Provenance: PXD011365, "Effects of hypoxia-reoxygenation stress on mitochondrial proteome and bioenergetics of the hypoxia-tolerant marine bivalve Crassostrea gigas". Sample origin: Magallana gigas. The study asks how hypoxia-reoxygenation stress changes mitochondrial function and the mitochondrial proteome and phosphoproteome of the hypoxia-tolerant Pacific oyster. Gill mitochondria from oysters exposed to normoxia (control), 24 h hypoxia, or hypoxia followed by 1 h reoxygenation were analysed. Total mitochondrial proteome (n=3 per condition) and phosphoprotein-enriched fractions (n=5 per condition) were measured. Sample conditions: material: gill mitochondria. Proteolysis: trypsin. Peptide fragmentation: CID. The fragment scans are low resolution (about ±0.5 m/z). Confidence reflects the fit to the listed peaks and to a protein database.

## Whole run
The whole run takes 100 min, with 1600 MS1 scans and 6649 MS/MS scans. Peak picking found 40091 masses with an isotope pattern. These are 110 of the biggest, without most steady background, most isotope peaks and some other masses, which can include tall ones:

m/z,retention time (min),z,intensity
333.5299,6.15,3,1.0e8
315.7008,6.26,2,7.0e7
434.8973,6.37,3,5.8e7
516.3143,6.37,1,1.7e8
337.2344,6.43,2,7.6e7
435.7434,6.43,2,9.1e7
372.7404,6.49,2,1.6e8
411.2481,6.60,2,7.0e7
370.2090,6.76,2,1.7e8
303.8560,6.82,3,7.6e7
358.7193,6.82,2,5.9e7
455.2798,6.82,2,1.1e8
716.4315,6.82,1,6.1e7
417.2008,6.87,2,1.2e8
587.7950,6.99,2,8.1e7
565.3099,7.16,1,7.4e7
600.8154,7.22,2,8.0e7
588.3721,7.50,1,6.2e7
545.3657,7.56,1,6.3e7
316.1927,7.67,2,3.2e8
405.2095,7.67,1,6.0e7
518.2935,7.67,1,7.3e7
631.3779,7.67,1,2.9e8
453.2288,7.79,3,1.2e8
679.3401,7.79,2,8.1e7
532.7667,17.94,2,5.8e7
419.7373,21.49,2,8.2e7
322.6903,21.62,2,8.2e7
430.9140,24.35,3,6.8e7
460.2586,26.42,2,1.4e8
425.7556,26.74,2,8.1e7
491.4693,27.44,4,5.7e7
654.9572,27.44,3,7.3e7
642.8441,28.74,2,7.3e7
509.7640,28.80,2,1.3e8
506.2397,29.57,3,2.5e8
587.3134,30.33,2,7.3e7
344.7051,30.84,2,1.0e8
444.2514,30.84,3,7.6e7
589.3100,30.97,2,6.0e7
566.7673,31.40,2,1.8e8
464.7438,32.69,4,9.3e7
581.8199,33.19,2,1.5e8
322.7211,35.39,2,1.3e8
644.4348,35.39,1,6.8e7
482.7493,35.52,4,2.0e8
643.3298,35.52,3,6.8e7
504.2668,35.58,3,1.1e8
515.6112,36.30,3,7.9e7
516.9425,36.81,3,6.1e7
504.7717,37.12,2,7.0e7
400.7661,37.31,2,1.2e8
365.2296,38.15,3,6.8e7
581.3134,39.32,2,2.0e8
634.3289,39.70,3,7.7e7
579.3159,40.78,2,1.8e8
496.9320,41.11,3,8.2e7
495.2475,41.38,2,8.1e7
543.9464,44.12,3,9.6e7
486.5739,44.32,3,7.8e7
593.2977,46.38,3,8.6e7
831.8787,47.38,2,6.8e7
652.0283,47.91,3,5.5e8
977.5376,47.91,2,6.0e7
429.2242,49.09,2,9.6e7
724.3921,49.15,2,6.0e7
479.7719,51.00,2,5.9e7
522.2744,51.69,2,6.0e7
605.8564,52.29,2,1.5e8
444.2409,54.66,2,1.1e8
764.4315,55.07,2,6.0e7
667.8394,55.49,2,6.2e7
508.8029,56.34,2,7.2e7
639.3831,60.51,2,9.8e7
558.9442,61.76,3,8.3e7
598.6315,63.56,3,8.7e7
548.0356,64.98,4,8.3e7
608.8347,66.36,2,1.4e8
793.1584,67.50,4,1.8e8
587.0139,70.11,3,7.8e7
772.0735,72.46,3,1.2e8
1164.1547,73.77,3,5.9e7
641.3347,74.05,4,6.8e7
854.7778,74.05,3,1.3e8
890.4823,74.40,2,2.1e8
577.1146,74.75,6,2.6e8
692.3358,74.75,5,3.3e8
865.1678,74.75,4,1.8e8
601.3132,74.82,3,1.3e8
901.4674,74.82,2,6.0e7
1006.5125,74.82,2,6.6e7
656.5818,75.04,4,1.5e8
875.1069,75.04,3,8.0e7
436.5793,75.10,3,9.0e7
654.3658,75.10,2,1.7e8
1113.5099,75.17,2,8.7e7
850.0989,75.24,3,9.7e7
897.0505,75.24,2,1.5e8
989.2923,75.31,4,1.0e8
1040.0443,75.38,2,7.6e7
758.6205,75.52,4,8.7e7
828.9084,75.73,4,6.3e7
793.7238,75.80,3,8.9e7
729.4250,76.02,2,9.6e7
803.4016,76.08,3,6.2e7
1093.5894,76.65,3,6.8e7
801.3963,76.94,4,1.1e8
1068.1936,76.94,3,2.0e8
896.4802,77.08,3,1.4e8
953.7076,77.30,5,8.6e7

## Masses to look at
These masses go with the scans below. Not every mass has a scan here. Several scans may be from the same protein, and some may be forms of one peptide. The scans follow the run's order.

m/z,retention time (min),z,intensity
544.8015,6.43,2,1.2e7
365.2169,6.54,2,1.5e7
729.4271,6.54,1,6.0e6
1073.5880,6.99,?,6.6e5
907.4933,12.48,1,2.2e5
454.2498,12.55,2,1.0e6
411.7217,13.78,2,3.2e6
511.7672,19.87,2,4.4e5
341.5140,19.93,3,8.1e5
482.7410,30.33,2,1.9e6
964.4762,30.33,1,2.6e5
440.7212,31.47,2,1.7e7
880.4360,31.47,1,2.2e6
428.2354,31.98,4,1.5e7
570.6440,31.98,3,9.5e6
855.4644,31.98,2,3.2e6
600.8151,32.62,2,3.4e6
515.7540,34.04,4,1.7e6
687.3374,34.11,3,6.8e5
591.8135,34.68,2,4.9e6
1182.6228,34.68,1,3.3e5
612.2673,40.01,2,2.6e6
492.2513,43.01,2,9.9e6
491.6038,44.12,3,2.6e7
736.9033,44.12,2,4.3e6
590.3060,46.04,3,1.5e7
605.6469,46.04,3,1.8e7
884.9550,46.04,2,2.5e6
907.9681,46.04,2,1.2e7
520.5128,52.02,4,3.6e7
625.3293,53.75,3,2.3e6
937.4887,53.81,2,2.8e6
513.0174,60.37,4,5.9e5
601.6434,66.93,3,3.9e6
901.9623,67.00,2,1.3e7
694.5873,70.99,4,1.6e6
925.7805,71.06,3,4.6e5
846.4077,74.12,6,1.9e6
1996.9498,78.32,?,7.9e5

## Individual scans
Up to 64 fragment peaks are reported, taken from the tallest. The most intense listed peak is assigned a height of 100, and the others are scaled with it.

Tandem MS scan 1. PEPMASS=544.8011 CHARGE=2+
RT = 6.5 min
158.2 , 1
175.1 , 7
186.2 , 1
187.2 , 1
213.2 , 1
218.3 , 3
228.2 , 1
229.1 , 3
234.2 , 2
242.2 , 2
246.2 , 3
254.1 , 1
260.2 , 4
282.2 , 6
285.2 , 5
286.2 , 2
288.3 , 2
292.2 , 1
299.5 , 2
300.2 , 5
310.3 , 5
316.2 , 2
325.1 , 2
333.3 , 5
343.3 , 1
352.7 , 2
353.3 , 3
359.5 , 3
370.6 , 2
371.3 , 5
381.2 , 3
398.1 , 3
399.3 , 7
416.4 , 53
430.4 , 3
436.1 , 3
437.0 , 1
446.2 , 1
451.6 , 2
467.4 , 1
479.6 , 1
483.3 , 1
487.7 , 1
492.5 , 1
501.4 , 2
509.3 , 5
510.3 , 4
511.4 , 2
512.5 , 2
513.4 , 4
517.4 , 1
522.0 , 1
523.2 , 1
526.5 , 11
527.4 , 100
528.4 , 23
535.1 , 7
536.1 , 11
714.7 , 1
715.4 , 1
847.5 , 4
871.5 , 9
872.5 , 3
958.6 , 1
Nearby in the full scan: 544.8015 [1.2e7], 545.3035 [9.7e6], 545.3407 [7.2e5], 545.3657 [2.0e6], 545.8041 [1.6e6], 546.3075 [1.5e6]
Peak labels: 218.3 (y2 +AK), 333.3 (y3 +D), 847.5 (y8), 871.5 (b8), 282.2 (b3-NH3), 536.1 (parent-H2O 2+), 872.5 (b8 iso1)
Leading candidate: LQGTKVEDAK (confidence 95%)

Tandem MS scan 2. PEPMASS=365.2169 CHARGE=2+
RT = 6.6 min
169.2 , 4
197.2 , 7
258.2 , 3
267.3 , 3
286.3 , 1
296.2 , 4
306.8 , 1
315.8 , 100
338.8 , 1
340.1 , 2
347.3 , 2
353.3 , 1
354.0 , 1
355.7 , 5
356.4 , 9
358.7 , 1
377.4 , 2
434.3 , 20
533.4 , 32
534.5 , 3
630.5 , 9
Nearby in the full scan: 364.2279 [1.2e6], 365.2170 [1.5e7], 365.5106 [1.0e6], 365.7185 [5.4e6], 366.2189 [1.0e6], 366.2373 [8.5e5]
Peak labels: 377.4 (y3 +TTR), 434.3 (y4 +G), 533.4 (y5 +V), 267.3 (y5 2+), 630.5 (y6 +P), 315.8 (y6 2+), 197.2 (b2 +VP), 296.2 (b3 +V), 353.3 (b4 +G), 169.2 (a2), 356.4 (parent-H2O 2+), 534.5 (y5 iso1)
Leading candidate: VPVGTTR (confidence 99%)

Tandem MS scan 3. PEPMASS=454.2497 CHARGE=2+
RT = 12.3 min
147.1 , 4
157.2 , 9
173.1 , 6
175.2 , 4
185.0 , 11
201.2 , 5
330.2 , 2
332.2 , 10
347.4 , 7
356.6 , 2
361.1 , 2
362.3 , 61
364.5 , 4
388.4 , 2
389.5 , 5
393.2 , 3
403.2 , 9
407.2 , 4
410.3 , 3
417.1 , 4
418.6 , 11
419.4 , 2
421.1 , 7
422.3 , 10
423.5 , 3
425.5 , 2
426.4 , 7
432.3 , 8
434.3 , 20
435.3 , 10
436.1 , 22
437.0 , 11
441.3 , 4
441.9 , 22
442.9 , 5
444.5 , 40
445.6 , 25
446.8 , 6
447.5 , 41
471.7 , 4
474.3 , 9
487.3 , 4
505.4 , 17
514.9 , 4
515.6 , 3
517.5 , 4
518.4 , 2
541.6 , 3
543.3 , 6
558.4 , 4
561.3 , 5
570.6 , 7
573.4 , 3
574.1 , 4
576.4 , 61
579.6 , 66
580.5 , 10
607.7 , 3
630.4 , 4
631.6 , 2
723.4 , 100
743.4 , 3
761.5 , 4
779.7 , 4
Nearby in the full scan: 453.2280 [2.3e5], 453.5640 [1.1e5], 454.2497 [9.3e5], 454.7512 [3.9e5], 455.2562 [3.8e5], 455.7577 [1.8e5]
Peak labels: 147.1 (y1 +K), 434.3 (y4 +SSL), 505.4 (y5 +A), 576.4 (y6 +A), 723.4 (y7 +M(+15.99)), 362.3 (y7 2+), 185.0 (b2 +AL), 332.2 (b3 +M(+15.99)), 403.2 (b4 +A), 474.3 (b5 +A), 561.3 (b6 +S), 761.5 (b8 +SL), 330.2 (y3-NH3), 487.3 (y5-H2O), 558.4 (y6-H2O), 543.3 (b6-H2O), 743.4 (b8-H2O), 157.2 (a2)
Leading candidate: ALM(+15.99)AASSLK (confidence 99%)

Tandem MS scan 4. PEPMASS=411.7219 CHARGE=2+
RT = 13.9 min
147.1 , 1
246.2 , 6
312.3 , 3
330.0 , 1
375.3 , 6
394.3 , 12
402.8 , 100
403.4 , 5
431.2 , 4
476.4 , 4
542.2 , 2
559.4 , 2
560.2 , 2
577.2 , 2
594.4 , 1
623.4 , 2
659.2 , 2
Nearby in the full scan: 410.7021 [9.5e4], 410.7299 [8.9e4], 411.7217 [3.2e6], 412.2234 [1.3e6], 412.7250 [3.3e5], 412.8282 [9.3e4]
Peak labels: 147.1 (y1 +K), 246.2 (y2 +V), 375.3 (y3 +E), 476.4 (y4 +T), 623.4 (y5 +F), 312.3 (y5 2+), 431.2 (b4-NH3), 659.2 (b6-NH3), 402.8 (parent-H2O 2+)
Leading candidate: QAFTEVK (confidence 99%)

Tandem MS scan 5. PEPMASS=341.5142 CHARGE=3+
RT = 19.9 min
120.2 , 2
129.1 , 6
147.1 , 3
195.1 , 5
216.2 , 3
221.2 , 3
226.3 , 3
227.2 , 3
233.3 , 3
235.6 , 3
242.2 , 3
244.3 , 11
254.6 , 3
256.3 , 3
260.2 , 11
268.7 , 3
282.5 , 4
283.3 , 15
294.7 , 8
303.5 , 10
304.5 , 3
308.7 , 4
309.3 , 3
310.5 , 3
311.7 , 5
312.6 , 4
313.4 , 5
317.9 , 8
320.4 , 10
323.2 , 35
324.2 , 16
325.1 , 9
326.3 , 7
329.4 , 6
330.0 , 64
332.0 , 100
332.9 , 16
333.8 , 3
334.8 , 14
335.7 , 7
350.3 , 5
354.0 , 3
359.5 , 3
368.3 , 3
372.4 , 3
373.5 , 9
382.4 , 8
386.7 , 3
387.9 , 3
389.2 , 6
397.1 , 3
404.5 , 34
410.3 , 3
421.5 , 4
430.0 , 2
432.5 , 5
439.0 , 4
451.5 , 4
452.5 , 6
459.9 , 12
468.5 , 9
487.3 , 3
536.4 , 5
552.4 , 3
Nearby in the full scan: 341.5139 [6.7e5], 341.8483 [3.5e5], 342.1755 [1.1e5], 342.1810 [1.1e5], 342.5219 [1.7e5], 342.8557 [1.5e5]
Peak labels: 147.1 (y1 +K), 260.2 (y2 +L), 389.2 (y3 +E), 536.4 (y4 +F), 404.5 (y6 2+ +RD), 468.5 (y7 2+ +Q), 216.2 (b2 +SQ), 487.3 (b4 +RD), 244.3 (b4 2+), 373.5 (b6-H2O 2+ or b6-NH3 2+)
Leading candidate: SQRDFELK (confidence 99%)

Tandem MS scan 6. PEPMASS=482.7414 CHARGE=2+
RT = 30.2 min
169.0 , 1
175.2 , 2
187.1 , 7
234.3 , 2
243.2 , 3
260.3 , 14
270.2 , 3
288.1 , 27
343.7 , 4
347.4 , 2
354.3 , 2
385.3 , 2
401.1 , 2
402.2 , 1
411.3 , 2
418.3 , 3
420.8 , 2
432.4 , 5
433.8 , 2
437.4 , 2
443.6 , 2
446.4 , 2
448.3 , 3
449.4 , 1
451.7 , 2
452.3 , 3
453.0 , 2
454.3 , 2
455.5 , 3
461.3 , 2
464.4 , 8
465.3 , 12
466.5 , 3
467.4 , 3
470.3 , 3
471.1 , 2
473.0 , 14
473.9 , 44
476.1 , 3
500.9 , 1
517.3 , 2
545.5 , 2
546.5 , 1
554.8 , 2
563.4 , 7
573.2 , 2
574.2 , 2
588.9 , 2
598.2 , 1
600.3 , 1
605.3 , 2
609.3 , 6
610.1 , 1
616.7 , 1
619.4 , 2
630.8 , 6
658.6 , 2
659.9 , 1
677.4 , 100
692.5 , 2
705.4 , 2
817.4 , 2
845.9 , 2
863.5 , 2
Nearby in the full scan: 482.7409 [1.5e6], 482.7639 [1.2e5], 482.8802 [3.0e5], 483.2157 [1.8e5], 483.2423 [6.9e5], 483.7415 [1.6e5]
Peak labels: 448.3 (y4), 563.4 (y5 +D), 677.4 (y6 +N), 863.5 (y7 +W), 432.4 (y7 2+), 288.1 (b2 +TW), 270.2 (b2-H2O), 260.3 (a2), 473.9 (parent-H2O 2+)
Leading candidate: TWNDTLSK (confidence 99%)

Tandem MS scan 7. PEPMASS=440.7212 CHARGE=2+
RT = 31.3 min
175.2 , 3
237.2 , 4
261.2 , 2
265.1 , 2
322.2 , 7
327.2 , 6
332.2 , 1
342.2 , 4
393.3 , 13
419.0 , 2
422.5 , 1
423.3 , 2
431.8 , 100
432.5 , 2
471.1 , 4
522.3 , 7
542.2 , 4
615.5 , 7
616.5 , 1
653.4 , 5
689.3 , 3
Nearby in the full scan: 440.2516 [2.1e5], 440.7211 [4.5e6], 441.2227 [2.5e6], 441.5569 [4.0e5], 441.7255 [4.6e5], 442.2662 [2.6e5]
Peak labels: 175.2 (y1 +R), 322.2 (y2 +F), 393.3 (y3 +A), 522.3 (y4 +E), 653.4 (y5 +M), 327.2 (y5 2+), 342.2 (b3-NH3), 542.2 (b5-NH3), 689.3 (b6-NH3), 431.8 (parent-H2O 2+)
Leading candidate: QVMEAFR (confidence 99%)

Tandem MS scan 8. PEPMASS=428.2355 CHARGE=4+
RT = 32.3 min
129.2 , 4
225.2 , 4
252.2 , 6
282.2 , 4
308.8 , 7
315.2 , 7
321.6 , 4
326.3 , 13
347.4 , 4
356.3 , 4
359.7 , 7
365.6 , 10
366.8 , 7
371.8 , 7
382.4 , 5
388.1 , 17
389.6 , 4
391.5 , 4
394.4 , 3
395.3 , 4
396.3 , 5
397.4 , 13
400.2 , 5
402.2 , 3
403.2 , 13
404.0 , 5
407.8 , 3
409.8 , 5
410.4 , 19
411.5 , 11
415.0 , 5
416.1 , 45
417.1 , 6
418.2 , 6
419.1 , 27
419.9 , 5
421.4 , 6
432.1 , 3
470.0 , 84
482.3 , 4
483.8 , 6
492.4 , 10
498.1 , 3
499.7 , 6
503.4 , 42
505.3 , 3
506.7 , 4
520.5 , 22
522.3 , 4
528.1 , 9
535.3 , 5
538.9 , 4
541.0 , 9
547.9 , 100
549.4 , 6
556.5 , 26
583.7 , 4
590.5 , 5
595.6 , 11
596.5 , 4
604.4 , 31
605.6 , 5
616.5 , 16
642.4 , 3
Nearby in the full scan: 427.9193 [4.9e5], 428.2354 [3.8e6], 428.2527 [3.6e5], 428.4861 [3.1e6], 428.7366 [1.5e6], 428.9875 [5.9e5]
Peak labels: 432.1 (y4), 503.4 (y5 +A), 616.5 (y6 +L), 400.2 (b4), 547.9 (b11 2+), 365.6 (b11 3+), 604.4 (b12 2+ +L), 403.2 (b12 3+), 595.6 (b12-H2O 2+)
Leading candidate: AKVTGHLGSDQLADAVK (confidence 85%)

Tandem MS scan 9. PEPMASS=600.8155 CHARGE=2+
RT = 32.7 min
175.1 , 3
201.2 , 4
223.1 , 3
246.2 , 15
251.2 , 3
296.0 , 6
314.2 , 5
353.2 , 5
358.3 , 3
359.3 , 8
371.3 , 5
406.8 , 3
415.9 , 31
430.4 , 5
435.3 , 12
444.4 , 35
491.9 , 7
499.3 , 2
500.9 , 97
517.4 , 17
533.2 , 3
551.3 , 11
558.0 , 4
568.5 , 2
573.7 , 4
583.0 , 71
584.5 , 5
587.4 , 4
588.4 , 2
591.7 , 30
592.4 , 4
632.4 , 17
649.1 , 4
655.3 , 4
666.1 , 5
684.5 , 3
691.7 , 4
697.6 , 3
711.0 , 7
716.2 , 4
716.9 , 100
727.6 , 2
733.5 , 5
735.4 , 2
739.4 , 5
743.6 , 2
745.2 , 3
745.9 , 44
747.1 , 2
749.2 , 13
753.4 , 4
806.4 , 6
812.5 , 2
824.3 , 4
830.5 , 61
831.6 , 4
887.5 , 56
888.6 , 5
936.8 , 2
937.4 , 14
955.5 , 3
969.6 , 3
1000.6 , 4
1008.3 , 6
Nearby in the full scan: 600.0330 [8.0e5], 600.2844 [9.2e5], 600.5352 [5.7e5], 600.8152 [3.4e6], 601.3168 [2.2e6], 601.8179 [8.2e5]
Peak labels: 175.1 (y1 +R), 246.2 (y2 +A), 359.3 (y3 +I), 430.4 (y4 +A), 517.4 (y5 +S), 632.4 (y6 +D), 733.5 (y7 +T), 830.5 (y8 +P), 415.9 (y8 2+), 887.5 (y9 +G), 444.4 (y9 2+), 1000.6 (y10 +L), 500.9 (y10 2+), 201.2 (b2 +EA), 314.2 (b3 +L), 371.3 (b4 +G), 684.5 (b7 +PTD), 955.5 (b10 +SAI), 812.5 (y8-H2O), 435.3 (y9-H2O 2+), 353.2 (b4-H2O), 551.3 (b6-H2O), 753.4 (b8-H2O), 937.4 (b10-H2O), 591.7 (parent-H2O 2+), 831.6 (y8 iso1), 888.6 (y9 iso1)
Leading candidate: EALGPTDSAIAR (confidence 99%)

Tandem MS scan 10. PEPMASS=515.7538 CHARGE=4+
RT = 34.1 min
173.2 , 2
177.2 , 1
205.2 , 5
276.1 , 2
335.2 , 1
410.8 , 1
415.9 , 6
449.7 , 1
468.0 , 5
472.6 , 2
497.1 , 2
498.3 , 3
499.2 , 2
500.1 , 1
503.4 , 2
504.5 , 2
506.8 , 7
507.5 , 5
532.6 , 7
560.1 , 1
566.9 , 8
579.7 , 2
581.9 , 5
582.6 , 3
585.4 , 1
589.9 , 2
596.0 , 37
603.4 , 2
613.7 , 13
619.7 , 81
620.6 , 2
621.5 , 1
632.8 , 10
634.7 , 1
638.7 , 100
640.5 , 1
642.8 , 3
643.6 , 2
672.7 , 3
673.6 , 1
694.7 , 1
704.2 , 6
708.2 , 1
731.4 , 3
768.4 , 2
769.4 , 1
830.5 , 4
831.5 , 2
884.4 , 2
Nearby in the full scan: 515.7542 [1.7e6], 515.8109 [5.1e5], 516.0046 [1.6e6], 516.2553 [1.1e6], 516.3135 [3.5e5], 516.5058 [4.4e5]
Peak labels: 532.6 (y9 2+), 581.9 (y10 2+ +V), 704.2 (y12 2+ +ED), 596.0 (y15 3+ +SYK), 619.7 (y16 3+ +A), 205.2 (b2 +FG), 613.7 (y16-H2O 3+ or y16-NH3 3+), 638.7 (b17 3+ or y17 3+)
Leading candidate: FGASYKEDVENSRIETSK (confidence 99%)

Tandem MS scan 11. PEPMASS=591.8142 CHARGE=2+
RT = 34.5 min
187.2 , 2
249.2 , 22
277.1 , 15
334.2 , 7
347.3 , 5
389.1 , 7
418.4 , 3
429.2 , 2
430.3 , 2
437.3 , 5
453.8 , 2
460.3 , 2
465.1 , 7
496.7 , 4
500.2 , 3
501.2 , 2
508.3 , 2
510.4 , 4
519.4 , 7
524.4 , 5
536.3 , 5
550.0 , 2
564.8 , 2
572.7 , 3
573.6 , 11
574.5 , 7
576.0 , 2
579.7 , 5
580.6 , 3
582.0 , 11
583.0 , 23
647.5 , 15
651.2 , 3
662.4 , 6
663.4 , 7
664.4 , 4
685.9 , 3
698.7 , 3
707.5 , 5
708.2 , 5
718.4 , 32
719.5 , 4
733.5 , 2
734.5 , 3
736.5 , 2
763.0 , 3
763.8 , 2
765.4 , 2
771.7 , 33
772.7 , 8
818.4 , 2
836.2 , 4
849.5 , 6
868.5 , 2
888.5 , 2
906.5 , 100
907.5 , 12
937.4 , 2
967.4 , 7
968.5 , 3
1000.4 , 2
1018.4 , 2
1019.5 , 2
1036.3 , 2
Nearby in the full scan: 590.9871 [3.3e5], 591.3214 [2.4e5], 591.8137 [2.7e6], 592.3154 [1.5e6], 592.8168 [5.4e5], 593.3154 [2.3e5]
Peak labels: 347.3 (y3 +TVK), 418.4 (y4 +A), 519.4 (y5 +T), 647.5 (y6 +Q), 718.4 (y7 +A), 849.5 (y8 +M), 906.5 (y9 +G), 453.8 (y9 2+), 277.1 (b2 +YL), 334.2 (b3 +G), 536.3 (b5 +MA), 664.4 (b6 +Q), 765.4 (b7 +T), 937.4 (b9 +AT), 888.5 (y9-H2O), 818.4 (b8-H2O), 249.2 (a2), 437.3 (a4), 508.3 (a5), 583.0 (parent-H2O 2+), 719.5 (y7 iso1), 907.5 (y9 iso1)
Leading candidate: YLGMAQTATVK (confidence 99%)

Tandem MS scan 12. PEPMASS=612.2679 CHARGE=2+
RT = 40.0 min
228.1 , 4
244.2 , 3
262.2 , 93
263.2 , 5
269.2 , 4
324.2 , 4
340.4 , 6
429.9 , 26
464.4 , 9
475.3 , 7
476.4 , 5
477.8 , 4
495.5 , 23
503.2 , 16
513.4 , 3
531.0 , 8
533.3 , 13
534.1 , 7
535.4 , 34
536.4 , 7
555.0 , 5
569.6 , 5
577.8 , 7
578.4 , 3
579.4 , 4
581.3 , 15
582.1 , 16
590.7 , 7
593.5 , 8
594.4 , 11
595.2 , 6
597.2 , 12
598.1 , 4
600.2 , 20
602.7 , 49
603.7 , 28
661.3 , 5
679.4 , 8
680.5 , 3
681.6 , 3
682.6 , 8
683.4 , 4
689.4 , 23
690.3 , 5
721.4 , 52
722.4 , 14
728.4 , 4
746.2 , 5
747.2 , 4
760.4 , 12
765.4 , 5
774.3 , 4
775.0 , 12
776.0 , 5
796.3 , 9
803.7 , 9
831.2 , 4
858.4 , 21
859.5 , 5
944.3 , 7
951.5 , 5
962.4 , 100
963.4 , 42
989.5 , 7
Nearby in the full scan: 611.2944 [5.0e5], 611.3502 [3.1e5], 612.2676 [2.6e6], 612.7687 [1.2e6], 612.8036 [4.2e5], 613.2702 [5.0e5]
Peak labels: 262.2 (y2 +SR), 464.4 (y4 +SD), 535.4 (y5 +A), 721.4 (y6 +W), 858.4 (y7 +H), 429.9 (y7 2+), 989.5 (y8 +M), 495.5 (y8 2+), 531.0 (y9 2+ +A), 503.2 (b4), 689.4 (b5 +W), 760.4 (b6 +A), 962.4 (b8 +SD), 244.2 (y2-H2O), 944.3 (b8-H2O), 475.3 (a4), 536.4 (y5 iso1), 690.3 (b5 iso1), 722.4 (y6 iso1), 859.5 (y7 iso1), 963.4 (b8 iso1)
Leading candidate: YAMHWASDSR (confidence 99%)

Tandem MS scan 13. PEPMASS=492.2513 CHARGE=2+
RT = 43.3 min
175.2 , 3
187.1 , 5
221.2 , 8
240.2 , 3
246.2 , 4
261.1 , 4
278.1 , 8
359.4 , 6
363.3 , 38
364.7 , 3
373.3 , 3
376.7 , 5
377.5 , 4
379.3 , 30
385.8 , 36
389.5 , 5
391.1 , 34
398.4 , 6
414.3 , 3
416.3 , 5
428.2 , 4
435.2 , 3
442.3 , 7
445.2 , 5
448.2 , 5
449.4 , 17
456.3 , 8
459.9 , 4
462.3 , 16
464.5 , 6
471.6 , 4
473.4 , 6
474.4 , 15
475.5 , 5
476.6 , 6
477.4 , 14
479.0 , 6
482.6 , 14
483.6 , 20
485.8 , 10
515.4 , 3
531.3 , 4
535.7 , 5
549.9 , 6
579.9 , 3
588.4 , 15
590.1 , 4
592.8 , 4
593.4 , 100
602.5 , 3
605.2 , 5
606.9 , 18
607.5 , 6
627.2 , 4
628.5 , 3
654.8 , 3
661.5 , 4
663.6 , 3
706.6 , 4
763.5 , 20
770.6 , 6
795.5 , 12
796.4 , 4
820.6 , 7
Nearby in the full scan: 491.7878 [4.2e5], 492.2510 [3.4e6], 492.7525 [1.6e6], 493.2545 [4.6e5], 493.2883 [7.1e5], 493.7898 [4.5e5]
Peak labels: nothing assigned
Leading candidate: no confident match

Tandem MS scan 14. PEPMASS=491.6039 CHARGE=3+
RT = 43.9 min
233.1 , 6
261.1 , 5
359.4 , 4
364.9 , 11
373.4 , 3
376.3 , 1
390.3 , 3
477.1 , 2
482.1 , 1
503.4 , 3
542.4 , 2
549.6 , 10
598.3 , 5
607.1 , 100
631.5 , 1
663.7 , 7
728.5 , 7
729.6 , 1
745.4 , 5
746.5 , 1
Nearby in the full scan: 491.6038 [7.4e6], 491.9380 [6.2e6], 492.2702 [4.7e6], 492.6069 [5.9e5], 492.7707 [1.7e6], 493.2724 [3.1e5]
Peak labels: 390.3 (y3 +TNR), 503.4 (y4 +L), 728.5 (y6 +PQ), 364.9 (y6 2+), 549.6 (y9 2+ +NRV), 607.1 (y10 2+ +D), 663.7 (y11 2+ +L), 261.1 (b2 +FL), 745.4 (b6), 233.1 (a2), 729.6 (y6 iso1), 746.5 (b6 iso1)
Leading candidate: FLDNRVPQLTNR (confidence 99%)

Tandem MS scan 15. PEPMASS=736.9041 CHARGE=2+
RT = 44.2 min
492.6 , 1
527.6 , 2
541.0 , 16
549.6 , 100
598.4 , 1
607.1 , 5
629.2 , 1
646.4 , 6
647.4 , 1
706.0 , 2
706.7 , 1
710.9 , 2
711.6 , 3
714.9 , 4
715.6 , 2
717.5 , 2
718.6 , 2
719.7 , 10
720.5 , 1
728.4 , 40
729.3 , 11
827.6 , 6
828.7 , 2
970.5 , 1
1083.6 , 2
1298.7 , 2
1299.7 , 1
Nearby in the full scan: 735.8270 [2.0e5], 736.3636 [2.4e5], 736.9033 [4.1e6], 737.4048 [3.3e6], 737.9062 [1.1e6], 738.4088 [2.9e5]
Same neutral mass as scan 14, in a different charge state and at about the same time. Recurring here: scan 14's y6, y9 2+ and y10 2+.
Peak labels: 728.4 (y6), 827.6 (y7 +V), 549.6 (y9 2+ +NR), 607.1 (y10 2+ +D), 646.4 (b5), 970.5 (b8 +VPQ), 1083.6 (b9 +L), 1298.7 (b11 +TN), 647.4 (b5 iso1), 729.3 (y6 iso1), 828.7 (y7 iso1), 1299.7 (b11 iso1)
Leading candidate: FLDNRVPQLTNR (confidence 99%)

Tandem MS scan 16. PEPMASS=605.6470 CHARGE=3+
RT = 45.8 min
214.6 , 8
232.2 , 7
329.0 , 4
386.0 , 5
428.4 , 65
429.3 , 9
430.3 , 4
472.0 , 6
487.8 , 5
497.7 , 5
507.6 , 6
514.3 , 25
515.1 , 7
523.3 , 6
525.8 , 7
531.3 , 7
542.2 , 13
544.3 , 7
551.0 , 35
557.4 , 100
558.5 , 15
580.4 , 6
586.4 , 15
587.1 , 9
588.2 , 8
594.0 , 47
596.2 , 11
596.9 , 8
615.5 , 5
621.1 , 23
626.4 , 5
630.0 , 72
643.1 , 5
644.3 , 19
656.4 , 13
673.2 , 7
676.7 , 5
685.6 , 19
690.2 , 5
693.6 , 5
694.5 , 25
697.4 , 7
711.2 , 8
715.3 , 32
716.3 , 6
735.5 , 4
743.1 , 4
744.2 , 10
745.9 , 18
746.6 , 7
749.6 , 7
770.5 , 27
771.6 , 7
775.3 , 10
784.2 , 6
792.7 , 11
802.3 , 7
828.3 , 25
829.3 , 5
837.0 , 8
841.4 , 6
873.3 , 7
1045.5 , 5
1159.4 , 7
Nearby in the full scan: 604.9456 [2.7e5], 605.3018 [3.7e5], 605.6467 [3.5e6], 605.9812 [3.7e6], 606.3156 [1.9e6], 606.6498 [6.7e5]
Peak labels: 232.2 (y2 +GR), 428.4 (y4 +PV), 557.4 (y5 +E), 656.4 (y6 +V), 770.5 (y7 +N), 841.4 (y8 +A), 472.0 (y9 2+ +T), 551.0 (y11 2+ +SA), 586.4 (y12 2+ +A), 643.1 (y13 2+ +L), 693.6 (y14 2+ +T), 744.2 (y15 2+ +T), 837.0 (y17 2+ +AD), 531.3 (b6), 644.3 (b7 +L), 715.3 (b8 +A), 802.3 (b9 +S), 873.3 (b10 +A), 487.8 (b11 2+ +T), 1045.5 (b12 +A), 523.3 (b12 2+), 580.4 (b13 2+ +N), 630.0 (b14 2+ +V), 694.5 (b15 2+ +E), 743.1 (b16 2+ +P), 626.4 (b7-H2O), 697.4 (b8-H2O), 621.1 (b14-H2O 2+), 685.6 (b15-H2O 2+), 514.3 (b12-H2O 2+ or b6-NH3), 792.7 (b17 2+ or y16-H2O 2+), 429.3 (y4 iso1), 558.5 (y5 iso1), 716.3 (b8 iso1), 771.6 (y7 iso1)
Leading candidate: AAADTTLASATANVEPVGR (confidence 99%)

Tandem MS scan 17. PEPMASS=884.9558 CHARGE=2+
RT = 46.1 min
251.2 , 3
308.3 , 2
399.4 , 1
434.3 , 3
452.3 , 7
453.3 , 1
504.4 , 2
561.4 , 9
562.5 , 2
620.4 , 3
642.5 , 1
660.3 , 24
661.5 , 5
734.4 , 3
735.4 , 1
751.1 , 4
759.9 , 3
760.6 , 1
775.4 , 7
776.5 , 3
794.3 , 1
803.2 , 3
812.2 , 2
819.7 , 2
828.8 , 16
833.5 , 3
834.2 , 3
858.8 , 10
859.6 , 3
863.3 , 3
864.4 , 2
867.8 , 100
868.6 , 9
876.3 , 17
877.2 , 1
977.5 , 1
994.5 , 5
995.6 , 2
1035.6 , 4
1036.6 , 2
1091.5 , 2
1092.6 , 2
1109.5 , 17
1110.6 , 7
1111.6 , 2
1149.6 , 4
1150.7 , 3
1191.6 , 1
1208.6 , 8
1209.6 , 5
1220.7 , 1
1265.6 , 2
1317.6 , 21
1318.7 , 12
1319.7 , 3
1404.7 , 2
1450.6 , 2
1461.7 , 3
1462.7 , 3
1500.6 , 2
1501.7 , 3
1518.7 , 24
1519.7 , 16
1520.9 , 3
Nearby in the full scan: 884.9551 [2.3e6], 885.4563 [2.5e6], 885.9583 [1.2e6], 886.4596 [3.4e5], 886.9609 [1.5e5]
Peak labels: 561.4 (y7), 660.3 (y8 +V), 775.4 (y9 +D), 1035.6 (y11 +FL), 1149.6 (y12 +N), 1317.6 (y14 +PA), 1461.7 (y16 +GS), 1518.7 (y17 +G), 759.9 (y17 2+), 828.8 (y18 2+ +H), 251.2 (b2 +LH), 452.3 (b5 +GGS), 620.4 (b7 +PA), 734.4 (b8 +N), 994.5 (b10 +FL), 1109.5 (b11 +D), 1208.6 (b12 +V), 1501.7 (y17-NH3), 434.3 (b5-H2O), 863.3 (b9-H2O), 1091.5 (b11-H2O), 1092.6 (b11-NH3), 1191.6 (b12-NH3), 453.3 (b5 iso1), 562.5 (y7 iso1), 661.5 (y8 iso1), 735.4 (b8 iso1), 776.5 (y9 iso1), 995.6 (b10 iso1), 1036.6 (y11 iso1), 1110.6 (b11 iso1), 1150.7 (y12 iso1), 1209.6 (b12 iso1), 1318.7 (y14 iso1), 1462.7 (y16 iso1), 1519.7 (y17 iso1)
Leading candidate: LHGGSPANFLDVGGGATAK (confidence 99%)

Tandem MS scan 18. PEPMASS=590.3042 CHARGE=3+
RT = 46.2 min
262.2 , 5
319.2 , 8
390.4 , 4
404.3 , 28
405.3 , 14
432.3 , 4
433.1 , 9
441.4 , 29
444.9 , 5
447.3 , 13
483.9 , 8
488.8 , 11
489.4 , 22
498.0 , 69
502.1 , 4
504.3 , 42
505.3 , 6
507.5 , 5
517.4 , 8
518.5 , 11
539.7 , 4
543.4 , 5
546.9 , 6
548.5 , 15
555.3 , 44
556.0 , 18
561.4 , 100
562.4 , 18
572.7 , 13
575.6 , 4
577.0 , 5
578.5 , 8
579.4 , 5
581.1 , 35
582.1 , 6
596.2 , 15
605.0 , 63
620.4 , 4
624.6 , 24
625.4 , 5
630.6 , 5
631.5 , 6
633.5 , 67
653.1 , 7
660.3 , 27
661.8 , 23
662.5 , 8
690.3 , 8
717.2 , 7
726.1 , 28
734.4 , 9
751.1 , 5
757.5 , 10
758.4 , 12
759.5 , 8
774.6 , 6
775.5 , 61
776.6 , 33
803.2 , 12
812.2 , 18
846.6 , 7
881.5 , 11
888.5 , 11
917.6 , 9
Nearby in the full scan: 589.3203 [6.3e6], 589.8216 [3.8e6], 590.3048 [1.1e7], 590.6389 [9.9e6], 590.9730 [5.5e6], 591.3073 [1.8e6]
Same neutral mass as scan 17, at another charge and at about the same time. Recurring here: scan 17's b7, b8, y7, y8 and y9.
Peak labels: 319.2 (y3 +TAK), 390.4 (y4 +A), 447.3 (y5 +G), 504.3 (y6 +G), 561.4 (y7 +G), 660.3 (y8 +V), 775.5 (y9 +D), 888.5 (y10 +L), 444.9 (y10 2+), 518.5 (y11 2+ +F), 575.6 (y12 2+ +N), 620.4 (b7), 734.4 (b8 +N), 881.5 (b9 +F), 441.4 (b9 2+), 498.0 (b10 2+ +L), 555.3 (b11 2+ +D), 605.0 (b12 2+ +V), 633.5 (b13 2+ +G), 661.8 (b14 2+ +G), 690.3 (b15 2+ +G), 726.1 (b16 2+ +A), 812.2 (b18 2+ +TA), 543.4 (y7-H2O), 757.5 (y9-H2O), 758.4 (y9-NH3), 432.3 (b9-H2O 2+), 488.8 (b10-H2O 2+), 624.6 (b13-H2O 2+), 505.3 (y6 iso1), 562.4 (y7 iso1)
Leading candidate: LHGGSPANFLDVGGGATAK (confidence 99%)

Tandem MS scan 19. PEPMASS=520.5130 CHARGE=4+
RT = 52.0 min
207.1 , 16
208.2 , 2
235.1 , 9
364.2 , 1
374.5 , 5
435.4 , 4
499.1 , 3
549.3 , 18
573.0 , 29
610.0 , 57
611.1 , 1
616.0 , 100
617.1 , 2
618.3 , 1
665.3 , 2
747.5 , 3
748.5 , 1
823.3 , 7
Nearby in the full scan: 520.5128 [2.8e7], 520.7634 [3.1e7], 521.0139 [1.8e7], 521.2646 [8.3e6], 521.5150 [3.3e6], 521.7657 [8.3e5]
Peak labels: 747.5 (y6), 374.5 (y6 2+), 823.3 (y14 2+), 549.3 (y14 3+), 573.0 (y15 3+ +A), 616.0 (y16 3+ +E), 235.1 (b2 +SF), 364.2 (b3 +E), 207.1 (a2), 748.5 (y6 iso1)
Leading candidate: SFEAPEDEKDIAPFDLKK (confidence 60%)

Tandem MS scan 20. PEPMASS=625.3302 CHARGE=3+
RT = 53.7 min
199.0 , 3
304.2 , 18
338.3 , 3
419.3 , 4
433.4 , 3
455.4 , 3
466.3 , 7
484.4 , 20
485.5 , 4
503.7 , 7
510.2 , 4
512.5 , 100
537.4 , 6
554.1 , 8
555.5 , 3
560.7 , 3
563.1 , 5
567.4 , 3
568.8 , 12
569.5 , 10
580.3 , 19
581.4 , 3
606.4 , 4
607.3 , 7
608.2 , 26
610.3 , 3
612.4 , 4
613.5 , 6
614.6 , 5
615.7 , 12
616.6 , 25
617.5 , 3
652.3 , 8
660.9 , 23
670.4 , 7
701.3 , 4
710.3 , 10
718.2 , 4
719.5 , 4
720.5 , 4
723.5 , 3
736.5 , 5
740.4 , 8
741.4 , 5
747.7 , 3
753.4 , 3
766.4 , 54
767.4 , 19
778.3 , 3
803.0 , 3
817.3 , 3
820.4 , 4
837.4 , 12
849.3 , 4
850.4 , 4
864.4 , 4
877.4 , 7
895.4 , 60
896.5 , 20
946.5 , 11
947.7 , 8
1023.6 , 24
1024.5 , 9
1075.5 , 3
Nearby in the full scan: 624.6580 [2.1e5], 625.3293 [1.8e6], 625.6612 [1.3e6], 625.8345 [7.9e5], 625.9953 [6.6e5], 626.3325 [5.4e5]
Peak labels: 736.5 (y6), 837.4 (y7 +T), 1023.6 (y9 +SV), 512.5 (y9 2+), 660.9 (y12 2+ +APE), 710.3 (y13 2+ +V), 803.0 (y15 2+ +NA), 455.4 (b5), 616.6 (y11-H2O 2+), 537.4 (b6-NH3), 607.3 (b7-H2O), 1024.5 (y9 iso1)
Leading candidate: GVLNAVAPESVTNEQFAK (confidence 90%)

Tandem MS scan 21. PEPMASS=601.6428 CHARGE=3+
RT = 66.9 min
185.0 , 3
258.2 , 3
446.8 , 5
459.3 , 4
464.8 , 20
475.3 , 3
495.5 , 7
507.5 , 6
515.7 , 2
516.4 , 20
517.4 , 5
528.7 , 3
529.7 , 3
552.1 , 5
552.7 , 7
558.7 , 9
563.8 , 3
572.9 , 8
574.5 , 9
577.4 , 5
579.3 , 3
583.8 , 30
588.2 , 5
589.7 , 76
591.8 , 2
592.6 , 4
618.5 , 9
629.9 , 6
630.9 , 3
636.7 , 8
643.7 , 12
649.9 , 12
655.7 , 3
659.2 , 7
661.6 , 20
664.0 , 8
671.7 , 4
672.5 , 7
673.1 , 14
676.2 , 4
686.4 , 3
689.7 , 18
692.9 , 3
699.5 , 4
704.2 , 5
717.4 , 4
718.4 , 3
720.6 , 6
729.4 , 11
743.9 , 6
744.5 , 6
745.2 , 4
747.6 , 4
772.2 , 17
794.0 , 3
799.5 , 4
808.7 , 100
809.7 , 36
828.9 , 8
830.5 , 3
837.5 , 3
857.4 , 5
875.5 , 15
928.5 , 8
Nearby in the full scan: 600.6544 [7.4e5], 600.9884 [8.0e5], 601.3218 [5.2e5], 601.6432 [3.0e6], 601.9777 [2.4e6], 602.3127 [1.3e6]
Peak labels: 618.5 (y5), 875.5 (y7 +QE), 516.4 (y8 2+ +R), 572.9 (y9 2+ +L), 673.1 (y11 2+ +EA), 794.0 (y13 2+ +EL), 837.5 (y14 2+ +S), 558.7 (y14 3+), 459.3 (b4), 588.2 (b5 +E), 659.2 (b6 +A), 928.5 (b8 +LR), 464.8 (b8 2+), 643.7 (b11 2+ +QET), 828.9 (b14 2+ +EQL), 729.4 (y12 2+ or y6-H2O), 772.2 (b7 or b13 2+)
Leading candidate: (+42.01)-SSELEALRQETEQLK (confidence 99%)

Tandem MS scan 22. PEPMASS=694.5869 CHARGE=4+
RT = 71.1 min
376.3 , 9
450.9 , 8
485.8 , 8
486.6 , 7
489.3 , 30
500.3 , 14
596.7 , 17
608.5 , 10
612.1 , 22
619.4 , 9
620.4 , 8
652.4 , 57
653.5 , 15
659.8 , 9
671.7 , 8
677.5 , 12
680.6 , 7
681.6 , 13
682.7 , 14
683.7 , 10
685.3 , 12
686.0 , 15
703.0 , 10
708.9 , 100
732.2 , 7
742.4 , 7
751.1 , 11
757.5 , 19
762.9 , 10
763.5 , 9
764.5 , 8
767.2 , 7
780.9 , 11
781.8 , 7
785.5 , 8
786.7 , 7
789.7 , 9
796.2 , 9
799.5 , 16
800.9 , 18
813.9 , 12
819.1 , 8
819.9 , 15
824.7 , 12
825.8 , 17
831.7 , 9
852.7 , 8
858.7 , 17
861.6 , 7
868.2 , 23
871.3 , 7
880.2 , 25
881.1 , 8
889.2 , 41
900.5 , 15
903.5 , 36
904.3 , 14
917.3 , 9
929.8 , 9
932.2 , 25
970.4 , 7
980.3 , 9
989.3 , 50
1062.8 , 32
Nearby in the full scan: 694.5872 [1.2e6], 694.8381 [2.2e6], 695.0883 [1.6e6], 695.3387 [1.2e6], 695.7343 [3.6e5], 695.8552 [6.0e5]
Peak labels: 376.3 (y3 +NDK), 489.3 (y4 +I), 652.4 (y5 +Y), 799.5 (y6 +F), 970.4 (y8 +GN), 485.8 (y8 2+), 780.9 (y13 2+), 831.7 (y14 2+ +T), 889.2 (y15 2+ +D), 900.5 (b8), 450.9 (b8 2+), 500.3 (b9 2+ +V), 608.5 (b11 2+ +DT), 824.7 (b14 2+ +FRE), 868.2 (b15 2+ +S), 903.5 (b16 2+ +A), 932.2 (b17 2+ +G), 989.3 (b18 2+ +N), 1062.8 (b19 2+ +F), 708.9 (b19 3+), 653.5 (y5 iso1)
Leading candidate: DSVAREELVDTFRESAGNFYINDK (confidence 99%)

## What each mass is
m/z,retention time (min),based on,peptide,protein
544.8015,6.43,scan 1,LQGTKVEDAK,"Succinate--CoA ligase [ADP-forming] subunit beta, mitochondrial (K1QCQ5)"
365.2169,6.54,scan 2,VPVGTTR,ATP synthase subunit b (A0A8W8J0D1)
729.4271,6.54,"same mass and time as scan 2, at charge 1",VPVGTTR,ATP synthase subunit b (A0A8W8J0D1)
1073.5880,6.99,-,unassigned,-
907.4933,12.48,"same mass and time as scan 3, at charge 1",ALM(+15.99)AASSLK,"Succinate--CoA ligase [ADP-forming] subunit beta, mitochondrial (K1QCQ5)"
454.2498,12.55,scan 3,ALM(+15.99)AASSLK,"Succinate--CoA ligase [ADP-forming] subunit beta, mitochondrial (K1QCQ5)"
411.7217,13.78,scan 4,QAFTEVK,ATP synthase subunit b (A0A8W8J0D1)
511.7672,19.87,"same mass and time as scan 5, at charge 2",SQRDFELK,Band 7 domain-containing protein (A0A8W8L6N7)
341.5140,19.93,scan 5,SQRDFELK,Band 7 domain-containing protein (A0A8W8L6N7)
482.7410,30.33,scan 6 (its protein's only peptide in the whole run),TWNDTLSK,Adenylyl cyclase-associated protein (K1QI97) (rests on one peptide)
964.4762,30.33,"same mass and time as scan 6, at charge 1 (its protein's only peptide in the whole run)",TWNDTLSK,Adenylyl cyclase-associated protein (K1QI97) (rests on one peptide)
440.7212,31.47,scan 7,QVMEAFR,"Succinate--CoA ligase [ADP-forming] subunit beta, mitochondrial (K1QCQ5)"
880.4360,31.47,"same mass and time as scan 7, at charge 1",QVMEAFR,"Succinate--CoA ligase [ADP-forming] subunit beta, mitochondrial (K1QCQ5)"
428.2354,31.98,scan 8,AKVTGHLGSDQLADAVK,"Malate dehydrogenase, mitochondrial (K1R4Z3)"
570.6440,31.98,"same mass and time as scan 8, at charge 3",AKVTGHLGSDQLADAVK,"Malate dehydrogenase, mitochondrial (K1R4Z3)"
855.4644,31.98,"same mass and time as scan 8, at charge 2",AKVTGHLGSDQLADAVK,"Malate dehydrogenase, mitochondrial (K1R4Z3)"
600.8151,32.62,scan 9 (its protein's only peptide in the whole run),EALGPTDSAIAR,DM10 domain-containing protein (A0A8W8MPK4) (rests on one peptide)
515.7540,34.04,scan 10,FGASYKEDVENSRIETSK,Epimerase family protein SDR39U1 (K1R481)
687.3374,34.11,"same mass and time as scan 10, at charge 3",FGASYKEDVENSRIETSK,Epimerase family protein SDR39U1 (K1R481)
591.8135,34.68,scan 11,YLGMAQTATVK,Band 7 domain-containing protein (A0A8W8L6N7)
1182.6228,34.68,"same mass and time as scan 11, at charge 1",YLGMAQTATVK,Band 7 domain-containing protein (A0A8W8L6N7)
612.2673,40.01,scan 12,YAMHWASDSR,Guanine nucleotide-binding protein subunit beta (K1PWZ3)
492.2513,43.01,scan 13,unassigned,-
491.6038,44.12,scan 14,FLDNRVPQLTNR,ATP synthase subunit b (A0A8W8J0D1)
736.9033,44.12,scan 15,FLDNRVPQLTNR,ATP synthase subunit b (A0A8W8J0D1)
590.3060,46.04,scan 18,LHGGSPANFLDVGGGATAK,"Succinate--CoA ligase [ADP-forming] subunit beta, mitochondrial (K1QCQ5)"
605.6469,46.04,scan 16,AAADTTLASATANVEPVGR,Guanine nucleotide-binding protein subunit beta (K1PWZ3)
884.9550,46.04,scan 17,LHGGSPANFLDVGGGATAK,"Succinate--CoA ligase [ADP-forming] subunit beta, mitochondrial (K1QCQ5)"
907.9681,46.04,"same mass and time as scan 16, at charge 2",AAADTTLASATANVEPVGR,Guanine nucleotide-binding protein subunit beta (K1PWZ3)
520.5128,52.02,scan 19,SFEAPEDEKDIAPFDLKK (uncertain),"ATP synthase subunit b (A0A8W8J0D1), if the peptide is right"
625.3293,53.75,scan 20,GVLNAVAPESVTNEQFAK,Epimerase family protein SDR39U1 (K1R481)
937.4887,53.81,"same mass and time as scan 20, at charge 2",GVLNAVAPESVTNEQFAK,Epimerase family protein SDR39U1 (K1R481)
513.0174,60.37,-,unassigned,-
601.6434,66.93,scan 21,(+42.01)-SSELEALRQETEQLK,Guanine nucleotide-binding protein subunit beta (K1PWZ3)
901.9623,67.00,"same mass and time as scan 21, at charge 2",(+42.01)-SSELEALRQETEQLK,Guanine nucleotide-binding protein subunit beta (K1PWZ3)
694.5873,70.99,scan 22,DSVAREELVDTFRESAGNFYINDK,Multifunctional fusion protein (K1RGD1)
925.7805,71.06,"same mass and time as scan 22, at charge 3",DSVAREELVDTFRESAGNFYINDK,Multifunctional fusion protein (K1RGD1)
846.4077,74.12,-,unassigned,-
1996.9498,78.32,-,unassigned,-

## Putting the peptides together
- Scans 1, 3, 7, 17 and 18: 4 peptides of Succinate--CoA ligase [ADP-forming] subunit beta, mitochondrial (CGI_10016417, K1QCQ5, Magallana gigas). These scans cover residues 326-351 and 397-415 of its 452 residues.
- Scans 2, 4, 14 and 15: 3 peptides of ATP synthase subunit b (A0A8W8J0D1, Magallana gigas). These scans cover residues 125-131, 254-265 and 324-330 of its 388 residues. Scan 19 may belong here too.
- Scans 5 and 11: 2 peptides of Band 7 domain-containing protein (A0A8W8L6N7, Magallana gigas). These scans cover residues 173-183 and 222-229 of its 436 residues.
- Scans 10 and 20: 2 peptides of Epimerase family protein SDR39U1 (CGI_10018948, K1R481, Magallana gigas). These scans cover residues 250-267 and 396-413 of its 476 residues.
- Scans 12, 16 and 21: 3 peptides of Guanine nucleotide-binding protein subunit beta (CGI_10019080, K1PWZ3, Magallana gigas). These scans cover residues 2-16, 25-43 and 60-69 of its 341 residues.